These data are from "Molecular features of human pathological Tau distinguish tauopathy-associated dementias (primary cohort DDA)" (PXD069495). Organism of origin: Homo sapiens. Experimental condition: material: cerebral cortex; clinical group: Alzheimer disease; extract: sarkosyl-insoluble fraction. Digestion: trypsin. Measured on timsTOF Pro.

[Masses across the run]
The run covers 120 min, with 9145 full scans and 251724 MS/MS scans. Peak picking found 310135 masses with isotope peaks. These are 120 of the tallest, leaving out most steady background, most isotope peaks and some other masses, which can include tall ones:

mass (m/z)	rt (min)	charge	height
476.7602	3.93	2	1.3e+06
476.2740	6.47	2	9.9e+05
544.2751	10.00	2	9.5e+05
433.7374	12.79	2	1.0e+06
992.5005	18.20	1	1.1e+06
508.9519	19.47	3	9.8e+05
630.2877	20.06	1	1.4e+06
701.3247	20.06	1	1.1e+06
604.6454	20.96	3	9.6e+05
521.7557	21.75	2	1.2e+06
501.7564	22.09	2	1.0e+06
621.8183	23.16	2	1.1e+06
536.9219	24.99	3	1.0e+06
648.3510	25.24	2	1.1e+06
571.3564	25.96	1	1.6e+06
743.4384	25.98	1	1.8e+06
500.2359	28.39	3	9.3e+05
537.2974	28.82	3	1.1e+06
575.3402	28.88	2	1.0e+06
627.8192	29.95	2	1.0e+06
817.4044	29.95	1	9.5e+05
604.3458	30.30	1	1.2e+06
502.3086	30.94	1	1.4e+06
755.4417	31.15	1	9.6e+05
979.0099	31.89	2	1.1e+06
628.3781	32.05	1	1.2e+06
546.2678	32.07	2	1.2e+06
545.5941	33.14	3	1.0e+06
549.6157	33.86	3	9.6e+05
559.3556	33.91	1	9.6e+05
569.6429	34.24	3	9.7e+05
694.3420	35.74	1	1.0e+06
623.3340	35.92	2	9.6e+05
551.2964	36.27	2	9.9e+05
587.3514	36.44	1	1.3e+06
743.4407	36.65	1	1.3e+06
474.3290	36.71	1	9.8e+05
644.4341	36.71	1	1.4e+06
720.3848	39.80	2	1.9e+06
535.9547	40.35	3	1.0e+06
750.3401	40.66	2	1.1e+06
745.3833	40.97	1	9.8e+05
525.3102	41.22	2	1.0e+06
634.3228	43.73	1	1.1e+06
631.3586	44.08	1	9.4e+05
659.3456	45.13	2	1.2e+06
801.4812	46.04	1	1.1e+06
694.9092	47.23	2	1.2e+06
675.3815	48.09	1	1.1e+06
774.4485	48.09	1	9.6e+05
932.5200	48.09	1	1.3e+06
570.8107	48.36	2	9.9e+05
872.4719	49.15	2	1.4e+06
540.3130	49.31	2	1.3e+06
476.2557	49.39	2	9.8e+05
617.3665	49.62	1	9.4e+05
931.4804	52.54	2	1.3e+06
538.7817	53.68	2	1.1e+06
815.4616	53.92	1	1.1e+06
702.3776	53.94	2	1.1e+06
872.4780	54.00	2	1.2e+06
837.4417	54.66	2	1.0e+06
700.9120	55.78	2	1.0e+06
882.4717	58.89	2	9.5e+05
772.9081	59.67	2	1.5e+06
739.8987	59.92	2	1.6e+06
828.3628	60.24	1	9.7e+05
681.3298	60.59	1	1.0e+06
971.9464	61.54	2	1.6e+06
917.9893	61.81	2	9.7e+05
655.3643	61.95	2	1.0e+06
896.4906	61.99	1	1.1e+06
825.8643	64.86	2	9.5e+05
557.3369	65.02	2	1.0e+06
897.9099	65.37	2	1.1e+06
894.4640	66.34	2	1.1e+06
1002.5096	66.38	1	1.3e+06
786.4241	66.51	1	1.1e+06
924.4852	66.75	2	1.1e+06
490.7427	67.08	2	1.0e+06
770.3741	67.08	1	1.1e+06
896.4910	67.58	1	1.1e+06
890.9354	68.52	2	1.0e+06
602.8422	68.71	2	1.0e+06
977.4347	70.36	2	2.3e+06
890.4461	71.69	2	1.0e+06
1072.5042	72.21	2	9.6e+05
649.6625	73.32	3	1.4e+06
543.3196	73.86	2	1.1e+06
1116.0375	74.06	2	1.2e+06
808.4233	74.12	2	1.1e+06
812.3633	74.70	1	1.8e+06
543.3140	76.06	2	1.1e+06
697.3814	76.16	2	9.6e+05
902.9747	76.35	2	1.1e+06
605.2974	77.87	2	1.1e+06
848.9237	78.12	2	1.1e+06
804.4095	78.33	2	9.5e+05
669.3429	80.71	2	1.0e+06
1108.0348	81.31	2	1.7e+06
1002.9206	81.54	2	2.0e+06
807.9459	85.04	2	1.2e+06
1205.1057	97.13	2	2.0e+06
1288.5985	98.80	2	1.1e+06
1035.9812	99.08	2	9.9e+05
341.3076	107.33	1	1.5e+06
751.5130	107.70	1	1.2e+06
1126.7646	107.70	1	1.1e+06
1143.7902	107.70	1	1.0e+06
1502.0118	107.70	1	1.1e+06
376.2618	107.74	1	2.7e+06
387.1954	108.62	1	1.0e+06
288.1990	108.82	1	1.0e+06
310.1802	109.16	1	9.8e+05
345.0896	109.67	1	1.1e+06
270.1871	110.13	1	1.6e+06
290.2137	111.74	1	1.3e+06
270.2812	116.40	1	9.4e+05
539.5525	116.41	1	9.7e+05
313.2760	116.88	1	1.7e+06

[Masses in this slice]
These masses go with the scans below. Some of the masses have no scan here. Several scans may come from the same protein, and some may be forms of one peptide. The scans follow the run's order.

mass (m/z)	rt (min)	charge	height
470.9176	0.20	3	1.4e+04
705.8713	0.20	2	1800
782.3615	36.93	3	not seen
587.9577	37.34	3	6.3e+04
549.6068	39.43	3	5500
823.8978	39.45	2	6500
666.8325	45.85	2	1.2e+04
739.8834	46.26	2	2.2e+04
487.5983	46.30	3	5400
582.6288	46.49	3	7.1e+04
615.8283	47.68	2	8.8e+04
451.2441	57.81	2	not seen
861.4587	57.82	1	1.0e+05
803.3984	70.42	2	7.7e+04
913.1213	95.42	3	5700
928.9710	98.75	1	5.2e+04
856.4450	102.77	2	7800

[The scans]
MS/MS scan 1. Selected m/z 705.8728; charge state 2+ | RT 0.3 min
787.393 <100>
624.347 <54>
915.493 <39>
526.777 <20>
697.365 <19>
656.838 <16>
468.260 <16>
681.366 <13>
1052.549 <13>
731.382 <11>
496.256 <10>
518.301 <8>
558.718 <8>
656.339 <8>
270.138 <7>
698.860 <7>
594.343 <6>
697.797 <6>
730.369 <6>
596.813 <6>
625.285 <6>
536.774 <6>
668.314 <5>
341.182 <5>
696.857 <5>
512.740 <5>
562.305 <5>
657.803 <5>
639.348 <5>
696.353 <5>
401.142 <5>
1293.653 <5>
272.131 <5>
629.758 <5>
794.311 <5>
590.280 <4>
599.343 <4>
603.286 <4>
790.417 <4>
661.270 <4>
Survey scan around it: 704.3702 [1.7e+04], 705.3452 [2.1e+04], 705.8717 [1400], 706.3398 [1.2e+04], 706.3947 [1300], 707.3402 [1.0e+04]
Call: VTSAHKGPDETLR
Reliability: 0.99
Other possibilities: none in contention
Peaks accounted for: {"b7^2": 341.182, "a5": 468.260, "b5": 496.256, "y4": 518.301, "y9^2": 526.777, "y10^2": 562.305, "y11-18^2": 596.813, "b6": 624.347, "y12^2": 656.339, "b7": 681.366, "prec-18^2": 696.857, "prec-17^2": 697.365, "y6": 730.369, "y7": 787.393, "y8": 915.493, "y9": 1052.549, "y12-18": 1293.653}

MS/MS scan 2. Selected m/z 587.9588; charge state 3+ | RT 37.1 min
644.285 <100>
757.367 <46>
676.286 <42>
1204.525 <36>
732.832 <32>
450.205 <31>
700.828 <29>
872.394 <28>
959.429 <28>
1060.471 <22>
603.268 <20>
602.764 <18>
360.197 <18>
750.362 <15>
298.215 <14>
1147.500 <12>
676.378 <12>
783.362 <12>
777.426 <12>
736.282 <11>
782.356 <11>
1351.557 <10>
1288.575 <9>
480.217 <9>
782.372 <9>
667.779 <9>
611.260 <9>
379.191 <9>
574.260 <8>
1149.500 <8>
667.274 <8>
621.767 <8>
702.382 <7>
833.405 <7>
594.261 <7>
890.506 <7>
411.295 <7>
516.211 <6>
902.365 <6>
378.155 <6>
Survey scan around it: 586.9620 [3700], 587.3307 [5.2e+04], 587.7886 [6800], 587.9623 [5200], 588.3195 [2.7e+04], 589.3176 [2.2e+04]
Call: VVVLM(ox)GSTSDLGHC(pam)EK
Reliability: 0.99
Other possibilities: none in contention
Peaks accounted for: {"b3": 298.215, "internal VLM(ox)": 360.197, "y6^2": 379.191, "b4": 411.295, "y3": 450.205, "y8^2": 480.217, "y10^2": 574.260, "y11-17^2": 594.261, "y11^2": 602.764, "y11^2 13C": 603.268, "y5": 644.285, "y12-18^2": 667.274, "y12-17^2": 667.779, "y12^2": 676.286, "y13-64^2": 700.828, "b7": 702.382, "y13^2": 732.832, "y14-64^2": 750.362, "y6": 757.367, "y14^2": 782.356, "y7": 872.394, "y8": 959.429, "y9": 1060.471, "y10": 1147.500, "y11": 1204.525, "y12": 1351.557}

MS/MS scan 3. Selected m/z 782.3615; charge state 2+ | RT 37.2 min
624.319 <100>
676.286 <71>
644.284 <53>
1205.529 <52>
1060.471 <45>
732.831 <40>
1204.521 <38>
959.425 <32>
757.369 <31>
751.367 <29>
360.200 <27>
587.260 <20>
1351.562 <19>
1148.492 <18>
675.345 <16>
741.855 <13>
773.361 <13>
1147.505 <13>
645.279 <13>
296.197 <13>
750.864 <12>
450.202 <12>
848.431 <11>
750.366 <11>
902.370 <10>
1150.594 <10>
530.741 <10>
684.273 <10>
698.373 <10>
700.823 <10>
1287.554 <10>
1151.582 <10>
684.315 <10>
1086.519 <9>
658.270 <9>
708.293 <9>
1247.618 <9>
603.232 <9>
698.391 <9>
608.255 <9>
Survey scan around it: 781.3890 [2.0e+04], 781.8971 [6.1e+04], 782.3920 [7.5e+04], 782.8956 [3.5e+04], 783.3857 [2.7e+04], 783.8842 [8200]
Compared with scan 2, this peptide measures about 198.15 Da lighter. Recurring here: scan 2's y6, y8, y9, y10, y11, y12, y12^2 and y13^2.
Call: VLM(ox)GSTSDLGHC(pam)EK
Reliability: 0.99
Other possibilities: none in contention
Peaks accounted for: {"b3-64": 296.197, "b3": 360.200, "y3": 450.202, "y9^2": 530.741, "y4": 587.260, "y5": 644.284, "y12^2": 676.286, "y13-64^2": 700.823, "y13^2": 732.831, "prec-64^2": 750.366, "prec-64^2 13C": 750.864, "y6": 757.369, "prec-18^2": 773.361, "y8": 959.425, "y9": 1060.471, "y10": 1147.505, "y11": 1204.521, "y11 13C": 1205.529, "y12": 1351.562}

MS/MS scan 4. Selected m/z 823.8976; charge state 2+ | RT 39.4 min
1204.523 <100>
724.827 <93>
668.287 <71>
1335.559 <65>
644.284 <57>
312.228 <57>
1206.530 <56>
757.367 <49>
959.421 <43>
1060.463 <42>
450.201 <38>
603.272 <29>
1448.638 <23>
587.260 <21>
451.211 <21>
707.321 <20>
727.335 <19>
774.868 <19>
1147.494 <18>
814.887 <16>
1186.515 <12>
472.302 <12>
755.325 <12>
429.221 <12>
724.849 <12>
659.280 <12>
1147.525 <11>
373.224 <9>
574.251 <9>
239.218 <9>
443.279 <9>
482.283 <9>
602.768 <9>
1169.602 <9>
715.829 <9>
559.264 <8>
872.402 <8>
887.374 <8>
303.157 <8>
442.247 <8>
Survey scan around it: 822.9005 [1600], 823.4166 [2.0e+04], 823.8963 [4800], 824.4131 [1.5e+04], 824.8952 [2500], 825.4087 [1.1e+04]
Compared with scan 3, this peptide measures about 83.07 Da heavier. Shared peaks include that scan's y3, y4, y5, y6, y8, y9, y10 and y11.
Call: VVLMGSTSDLGHC(pam)EK
Reliability: 0.99
Other possibilities: none in contention
Peaks accounted for: {"b3": 312.228, "y3": 450.201, "b5-18": 482.283, "y10^2": 574.251, "y4": 587.260, "y11^2": 602.768, "y5": 644.284, "y12-18^2": 659.280, "y12^2": 668.287, "y13-18^2": 715.829, "y13^2": 724.827, "y6": 757.367, "prec-18^2": 814.887, "y7": 872.402, "y8": 959.421, "y9": 1060.463, "y10": 1147.494, "y11-18": 1186.515, "y11": 1204.523, "y12": 1335.559, "y13": 1448.638}

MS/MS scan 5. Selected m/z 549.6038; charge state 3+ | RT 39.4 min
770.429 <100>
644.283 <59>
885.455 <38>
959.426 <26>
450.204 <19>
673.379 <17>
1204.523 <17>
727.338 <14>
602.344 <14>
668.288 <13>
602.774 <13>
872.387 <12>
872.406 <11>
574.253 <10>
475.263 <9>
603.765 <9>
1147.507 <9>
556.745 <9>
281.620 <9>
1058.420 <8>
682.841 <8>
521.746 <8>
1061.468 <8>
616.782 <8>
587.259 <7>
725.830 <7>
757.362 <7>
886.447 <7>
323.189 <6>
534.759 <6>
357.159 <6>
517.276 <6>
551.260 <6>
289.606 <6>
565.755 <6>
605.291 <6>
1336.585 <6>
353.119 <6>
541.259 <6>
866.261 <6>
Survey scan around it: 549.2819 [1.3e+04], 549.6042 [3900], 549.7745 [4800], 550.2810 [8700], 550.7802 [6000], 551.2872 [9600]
Same neutral mass as scan 4, in a different charge state and at about the same time. The peaks in common include scan 4's y6, y7, y8, y10, y10^2, y11, y11^2 and y12^2.
Call: VVLMGSTSDLGHC(pam)EK
Reliability: 0.99
Other possibilities: none in contention
Peaks accounted for: {"y3": 450.204, "y10^2": 574.253, "y4": 587.259, "y11^2": 602.774, "y5": 644.283, "y12^2": 668.288, "y6": 757.362, "y7": 872.387, "b9-18": 872.406, "y8": 959.426, "y10": 1147.507, "y11": 1204.523}

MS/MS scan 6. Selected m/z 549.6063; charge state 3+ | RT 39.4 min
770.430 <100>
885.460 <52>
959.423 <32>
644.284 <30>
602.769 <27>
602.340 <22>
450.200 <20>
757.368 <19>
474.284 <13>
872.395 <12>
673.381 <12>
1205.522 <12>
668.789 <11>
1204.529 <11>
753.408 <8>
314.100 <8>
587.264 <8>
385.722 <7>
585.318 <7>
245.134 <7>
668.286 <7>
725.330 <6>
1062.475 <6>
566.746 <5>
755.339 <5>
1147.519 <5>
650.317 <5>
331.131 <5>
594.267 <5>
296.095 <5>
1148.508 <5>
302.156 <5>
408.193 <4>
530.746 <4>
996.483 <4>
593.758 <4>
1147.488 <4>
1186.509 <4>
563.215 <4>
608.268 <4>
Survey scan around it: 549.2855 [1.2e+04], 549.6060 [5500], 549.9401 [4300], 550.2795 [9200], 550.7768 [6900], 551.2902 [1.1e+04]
Same precursor as scan 5 and at about the same time. Shared peaks include that scan's y5, y6, y7, y8, y10, y11, y11^2 and y12^2.
Call: VVLMGSTSDLGHC(pam)EK
Reliability: 0.99
Other possibilities: none in contention
Peaks accounted for: {"internal LMG": 302.156, "y3": 450.200, "y9^2": 530.746, "y4": 587.264, "y11-18^2": 593.758, "y11^2": 602.769, "y5": 644.284, "y12^2": 668.286, "y6": 757.368, "y7": 872.395, "y8": 959.423, "y10": 1147.519, "y11-18": 1186.509, "y11": 1204.529, "y11 13C": 1205.522}

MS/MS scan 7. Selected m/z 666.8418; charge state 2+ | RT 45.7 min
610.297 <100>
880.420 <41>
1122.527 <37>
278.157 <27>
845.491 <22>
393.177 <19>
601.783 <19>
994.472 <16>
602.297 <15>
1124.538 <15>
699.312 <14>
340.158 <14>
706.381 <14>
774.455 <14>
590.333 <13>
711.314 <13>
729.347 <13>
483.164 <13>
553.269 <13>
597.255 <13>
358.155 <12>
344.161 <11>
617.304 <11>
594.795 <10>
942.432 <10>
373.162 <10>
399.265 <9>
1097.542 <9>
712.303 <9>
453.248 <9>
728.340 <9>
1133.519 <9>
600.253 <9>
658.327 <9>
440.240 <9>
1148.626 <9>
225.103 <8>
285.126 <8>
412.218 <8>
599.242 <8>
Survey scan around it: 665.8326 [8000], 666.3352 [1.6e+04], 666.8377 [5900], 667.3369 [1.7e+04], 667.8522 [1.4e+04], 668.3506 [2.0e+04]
Call: LPQNC(pam)TLVDMK
Reliability: 0.99
Other possibilities: none in contention
Peaks accounted for: {"y2": 278.157, "y3": 393.177, "b4": 453.248, "y10-17^2": 601.783, "y10^2": 610.297, "prec-17^2": 658.327, "y6": 706.381, "b6-17": 711.314, "b6": 728.340, "y7": 880.420, "y8": 994.472, "y9": 1122.527}

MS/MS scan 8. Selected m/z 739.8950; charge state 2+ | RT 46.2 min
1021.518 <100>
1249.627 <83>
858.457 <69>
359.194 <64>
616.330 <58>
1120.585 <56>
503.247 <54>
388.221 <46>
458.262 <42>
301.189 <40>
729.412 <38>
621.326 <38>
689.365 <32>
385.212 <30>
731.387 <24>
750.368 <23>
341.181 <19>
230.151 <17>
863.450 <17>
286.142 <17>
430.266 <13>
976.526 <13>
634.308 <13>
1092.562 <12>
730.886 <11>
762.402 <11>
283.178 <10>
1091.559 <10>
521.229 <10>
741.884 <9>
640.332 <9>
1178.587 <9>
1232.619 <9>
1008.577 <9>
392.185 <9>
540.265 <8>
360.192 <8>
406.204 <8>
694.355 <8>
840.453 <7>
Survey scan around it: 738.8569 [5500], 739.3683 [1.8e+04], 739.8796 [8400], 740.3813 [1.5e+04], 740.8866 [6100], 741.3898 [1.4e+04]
Call: TKEVYELLDSPGK
Reliability: 0.99
Other possibilities: none in contention
Peaks accounted for: {"b2": 230.151, "y3-18": 283.178, "y3": 301.189, "b3-18": 341.181, "b3": 359.194, "y4": 388.221, "internal EVY": 392.185, "a4": 430.266, "b4": 458.262, "y5": 503.247, "y6": 616.330, "b5": 621.326, "y12^2": 689.365, "y7": 729.412, "prec-18^2": 730.886, "prec-17^2": 731.387, "b6": 750.368, "y8-18": 840.453, "y8": 858.457, "b7": 863.450, "b8": 976.526, "y9": 1021.518, "b9": 1091.559, "b9 13C": 1092.562, "y10": 1120.585, "b10": 1178.587, "y11-17": 1232.619, "y11": 1249.627}

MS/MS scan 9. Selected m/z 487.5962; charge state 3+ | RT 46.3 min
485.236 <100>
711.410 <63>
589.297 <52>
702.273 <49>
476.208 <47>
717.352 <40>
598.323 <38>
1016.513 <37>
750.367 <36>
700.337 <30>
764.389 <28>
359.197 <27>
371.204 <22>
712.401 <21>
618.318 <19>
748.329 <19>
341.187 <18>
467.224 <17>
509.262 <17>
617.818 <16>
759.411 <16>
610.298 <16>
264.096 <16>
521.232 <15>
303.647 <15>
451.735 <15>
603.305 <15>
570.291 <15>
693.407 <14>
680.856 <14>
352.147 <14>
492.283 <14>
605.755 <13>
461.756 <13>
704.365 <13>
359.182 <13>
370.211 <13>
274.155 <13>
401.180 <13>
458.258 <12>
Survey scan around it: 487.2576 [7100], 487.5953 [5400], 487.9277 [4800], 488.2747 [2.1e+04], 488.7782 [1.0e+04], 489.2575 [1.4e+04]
Relative to scan 8, the neutral mass is about 18.01 Da lighter. Recurring here: scan 8's b3, b4 and b6. Shifted by that mass: scan 8's y4 to 370.211, y5 to 485.236, y6 to 598.323, y7 to 711.410.
Call: TKEVYELLDS(-h2o)PGK
Reliability: 0.80
Other possibilities: TKEVYELLD(-h2o)SPGK 0.05
Too few site-determining ions to place the modification firmly.
Peaks accounted for under the best match: {"b3-18": 341.187, "b3": 359.197, "y4": 370.211, "b4": 458.258, "y5-18": 467.224, "y5": 485.236, "y6": 598.323, "b5-18": 603.305, "y7-18": 693.407, "y7": 711.410, "b6": 750.367}

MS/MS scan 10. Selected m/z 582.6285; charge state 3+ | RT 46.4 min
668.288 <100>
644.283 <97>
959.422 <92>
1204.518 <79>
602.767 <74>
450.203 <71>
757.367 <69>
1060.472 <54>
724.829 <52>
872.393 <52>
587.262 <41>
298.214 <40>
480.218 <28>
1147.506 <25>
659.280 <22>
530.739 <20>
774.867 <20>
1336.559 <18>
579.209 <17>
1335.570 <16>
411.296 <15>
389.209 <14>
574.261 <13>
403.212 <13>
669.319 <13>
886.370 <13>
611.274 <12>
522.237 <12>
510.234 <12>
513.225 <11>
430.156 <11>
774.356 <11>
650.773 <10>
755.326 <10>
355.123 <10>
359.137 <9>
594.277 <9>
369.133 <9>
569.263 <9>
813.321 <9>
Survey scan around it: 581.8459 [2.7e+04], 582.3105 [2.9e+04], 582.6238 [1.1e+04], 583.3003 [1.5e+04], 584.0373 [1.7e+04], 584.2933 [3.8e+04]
Against scan 2, the neutral mass is about 15.99 Da lighter. Recurring here: scan 2's y7, y8, y8^2, y9, y10, y10^2, y11 and y11^2. Moved by the same mass, divided by the ion's charge: scan 2's y12 to 1335.570, y12^2 to 668.288, y13^2 to 724.829, y14^2 to 774.356.
Call: VVVLMGSTSDLGHC(pam)EK
Reliability: 0.99
Other possibilities: none in contention
Peaks accounted for: {"b3": 298.214, "internal GHC(pam)": 369.133, "b4": 411.296, "y3": 450.203, "y8^2": 480.218, "y9^2": 530.739, "y10^2": 574.261, "y4": 587.262, "y11^2": 602.767, "y5": 644.283, "y12-18^2": 659.280, "y12^2": 668.288, "y13^2": 724.829, "y6": 757.367, "y14^2": 774.356, "y7": 872.393, "y8": 959.422, "y9": 1060.472, "y10": 1147.506, "y11": 1204.518, "y12": 1335.570}

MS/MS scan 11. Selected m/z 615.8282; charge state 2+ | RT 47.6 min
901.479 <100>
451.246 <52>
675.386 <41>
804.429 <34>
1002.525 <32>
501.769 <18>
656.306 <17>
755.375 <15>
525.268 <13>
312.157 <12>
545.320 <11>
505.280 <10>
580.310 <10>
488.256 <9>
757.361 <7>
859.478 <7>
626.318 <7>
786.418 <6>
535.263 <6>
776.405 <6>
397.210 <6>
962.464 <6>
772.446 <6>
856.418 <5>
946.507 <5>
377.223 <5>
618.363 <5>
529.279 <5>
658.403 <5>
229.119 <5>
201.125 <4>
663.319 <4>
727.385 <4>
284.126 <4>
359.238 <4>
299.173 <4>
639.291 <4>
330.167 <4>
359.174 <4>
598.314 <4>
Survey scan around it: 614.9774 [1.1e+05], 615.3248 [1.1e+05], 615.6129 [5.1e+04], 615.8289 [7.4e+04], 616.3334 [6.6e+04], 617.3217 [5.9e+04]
Call: EVTPEGLQMVK
Reliability: 0.99
Other possibilities: none in contention
Peaks accounted for: {"a2": 201.125, "b2": 229.119, "internal PEG": 284.126, "internal GLQ": 299.173, "b3-18": 312.157, "b3": 330.167, "internal QMV": 359.174, "y3": 377.223, "internal PEGL": 397.210, "y8^2": 451.246, "y4-17": 488.256, "y9^2": 501.769, "y4": 505.280, "internal PEGLQ": 525.268, "y5": 618.363, "internal PEGLQM": 656.306, "y6": 675.386, "y7-18": 786.418, "y7": 804.429, "y8": 901.479, "y9": 1002.525}

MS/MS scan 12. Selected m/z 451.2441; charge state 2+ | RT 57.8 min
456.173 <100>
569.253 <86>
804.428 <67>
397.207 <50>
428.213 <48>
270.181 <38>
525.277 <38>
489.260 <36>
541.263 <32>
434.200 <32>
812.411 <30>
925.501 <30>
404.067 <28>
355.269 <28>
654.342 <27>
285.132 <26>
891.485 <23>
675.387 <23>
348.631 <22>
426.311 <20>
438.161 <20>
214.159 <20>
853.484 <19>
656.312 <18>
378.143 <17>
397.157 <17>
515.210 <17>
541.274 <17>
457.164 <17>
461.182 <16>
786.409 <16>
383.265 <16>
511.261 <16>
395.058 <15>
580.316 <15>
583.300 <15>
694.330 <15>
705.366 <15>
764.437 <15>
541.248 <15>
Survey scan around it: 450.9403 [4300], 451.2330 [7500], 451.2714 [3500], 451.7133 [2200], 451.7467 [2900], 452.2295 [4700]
Call: PEGLQMVK
Reliability: 0.98
Other possibilities: none in contention
Peaks accounted for: {"b4": 397.207, "b6": 656.312, "y6": 675.387, "y7-18": 786.409, "y7": 804.428}

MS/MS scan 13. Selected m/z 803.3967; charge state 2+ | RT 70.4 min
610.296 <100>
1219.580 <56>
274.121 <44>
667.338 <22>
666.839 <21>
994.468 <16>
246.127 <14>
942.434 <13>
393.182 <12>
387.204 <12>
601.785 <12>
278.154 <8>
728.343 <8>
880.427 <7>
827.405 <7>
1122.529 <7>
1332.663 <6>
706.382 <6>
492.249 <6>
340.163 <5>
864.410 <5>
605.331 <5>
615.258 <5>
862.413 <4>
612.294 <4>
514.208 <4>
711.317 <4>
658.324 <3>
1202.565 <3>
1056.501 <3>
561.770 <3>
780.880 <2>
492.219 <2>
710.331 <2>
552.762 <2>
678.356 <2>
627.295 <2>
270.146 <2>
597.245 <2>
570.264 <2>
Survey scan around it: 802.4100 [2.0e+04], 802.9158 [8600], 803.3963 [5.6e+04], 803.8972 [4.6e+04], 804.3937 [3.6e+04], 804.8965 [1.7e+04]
Relative to scan 7, the neutral mass is about 273.11 Da heavier. Recurring here: that scan's y2, y3, y6, y7, y8, y9 and y10^2.
Call: SWLPQNC(pam)TLVDMK
Reliability: 0.99
Other possibilities: none in contention
Peaks accounted for: {"a2": 246.127, "b2": 274.121, "y2": 278.154, "internal PQN": 340.163, "b3": 387.204, "y3": 393.182, "y4": 492.249, "internal PQNC(pam)": 514.208, "y9-18^2": 552.762, "y9^2": 561.770, "y10-17^2": 601.785, "y5": 605.331, "y10^2": 610.296, "internal PQNC(pam)T": 615.258, "y11-17^2": 658.324, "y11^2": 666.839, "y11^2 13C": 667.338, "y6": 706.382, "internal PQNC(pam)TL": 728.343, "y7-18": 862.413, "y7": 880.427, "y8": 994.468, "y9": 1122.529, "y10-17": 1202.565, "y10": 1219.580, "y11": 1332.663}

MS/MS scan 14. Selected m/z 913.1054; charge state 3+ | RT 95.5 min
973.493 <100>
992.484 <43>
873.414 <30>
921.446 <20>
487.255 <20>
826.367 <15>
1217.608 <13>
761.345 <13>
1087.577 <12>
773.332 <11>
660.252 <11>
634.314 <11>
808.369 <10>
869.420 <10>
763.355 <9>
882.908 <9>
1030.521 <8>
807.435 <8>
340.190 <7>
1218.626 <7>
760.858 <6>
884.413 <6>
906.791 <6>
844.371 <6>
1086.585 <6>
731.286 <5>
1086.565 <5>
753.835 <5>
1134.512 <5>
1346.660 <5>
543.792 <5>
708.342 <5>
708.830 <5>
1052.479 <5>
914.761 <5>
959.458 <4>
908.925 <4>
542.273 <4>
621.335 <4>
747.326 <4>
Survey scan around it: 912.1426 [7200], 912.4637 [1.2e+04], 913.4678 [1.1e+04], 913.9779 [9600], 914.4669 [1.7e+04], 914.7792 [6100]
Call: KC(pam)GETAFIAPQC(pam)EMIPIEWVC(pam)R
Reliability: 0.90
Other possibilities: none in contention
Peaks accounted for: {"y7^2": 487.255, "y8^2": 543.792, "y4": 634.314, "internal PQC(pam)EM": 660.252, "b13^2": 760.858, "y5": 763.355, "internal PQC(pam)EMI": 773.332, "b7": 808.369, "b14^2": 826.367, "y13^2": 873.414, "b15^2": 882.908, "y14^2": 908.925, "b8": 921.446, "y7": 973.493, "b9": 992.484, "b18^2": 1052.479, "y8": 1086.585, "b11": 1217.608, "y10": 1346.660}

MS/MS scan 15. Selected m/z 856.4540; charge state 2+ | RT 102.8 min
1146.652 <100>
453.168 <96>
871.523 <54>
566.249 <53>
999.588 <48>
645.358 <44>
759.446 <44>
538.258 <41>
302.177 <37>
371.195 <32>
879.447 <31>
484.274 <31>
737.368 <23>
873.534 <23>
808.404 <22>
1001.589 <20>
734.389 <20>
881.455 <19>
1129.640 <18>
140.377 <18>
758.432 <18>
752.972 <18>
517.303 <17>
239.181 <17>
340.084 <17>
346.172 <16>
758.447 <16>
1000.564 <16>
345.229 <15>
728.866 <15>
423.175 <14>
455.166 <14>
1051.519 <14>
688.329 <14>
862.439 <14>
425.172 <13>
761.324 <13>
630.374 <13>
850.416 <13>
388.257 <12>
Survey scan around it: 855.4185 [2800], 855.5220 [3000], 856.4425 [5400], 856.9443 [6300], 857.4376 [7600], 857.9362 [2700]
Call: ITSC(triox)IFQLLQEAGIK
Reliability: 0.85
Other possibilities: none in contention
Peaks accounted for: {"b3": 302.177, "internal TSC(triox)": 340.084, "internal LQE": 371.195, "y4": 388.257, "a4": 425.172, "b4": 453.168, "y5": 517.303, "a5": 538.258, "b5": 566.249, "y11^2": 630.374, "y6": 645.358, "y7": 758.447, "y8": 871.523, "y9": 999.588, "y10-17": 1129.640, "y10": 1146.652}

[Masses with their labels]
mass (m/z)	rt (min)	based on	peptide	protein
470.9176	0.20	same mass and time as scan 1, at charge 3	VTSAHKGPDETLR	PAICS
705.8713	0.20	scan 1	VTSAHKGPDETLR	PAICS
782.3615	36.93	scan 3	VLM(ox)GSTSDLGHC(pam)EK	PAICS
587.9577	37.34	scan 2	VVVLM(ox)GSTSDLGHC(pam)EK	PAICS
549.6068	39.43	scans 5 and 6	VVLMGSTSDLGHC(pam)EK	PAICS
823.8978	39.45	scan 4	VVLMGSTSDLGHC(pam)EK	PAICS
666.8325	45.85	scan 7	LPQNC(pam)TLVDMK	PAICS
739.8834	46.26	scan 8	TKEVYELLDSPGK	PAICS
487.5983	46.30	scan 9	TKEVYELLDS(-h2o)PGK (site uncertain)	PAICS
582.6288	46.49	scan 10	VVVLMGSTSDLGHC(pam)EK	PAICS
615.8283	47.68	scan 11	EVTPEGLQMVK	PAICS
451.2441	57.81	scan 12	PEGLQMVK	PAICS
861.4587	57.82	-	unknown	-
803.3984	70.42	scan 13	SWLPQNC(pam)TLVDMK	PAICS
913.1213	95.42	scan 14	KC(pam)GETAFIAPQC(pam)EMIPIEWVC(pam)R	PAICS
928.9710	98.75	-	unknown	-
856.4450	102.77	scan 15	ITSC(triox)IFQLLQEAGIK	PAICS

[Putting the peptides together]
- Scans 1, 2, 3, 4, 5, 6, 7, 8, 9, 10, 11, 12, 13, 14 and 15: 11 peptides of Bifunctional phosphoribosylaminoimidazole carboxylase/phosphoribosylaminoimidazole succinocarboxamide synthetase (PAICS, P22234). These scans cover residues 18-30, 60-74, 80-101, 179-191, 236-246, 268-283 and 299-311 of its 425 residues.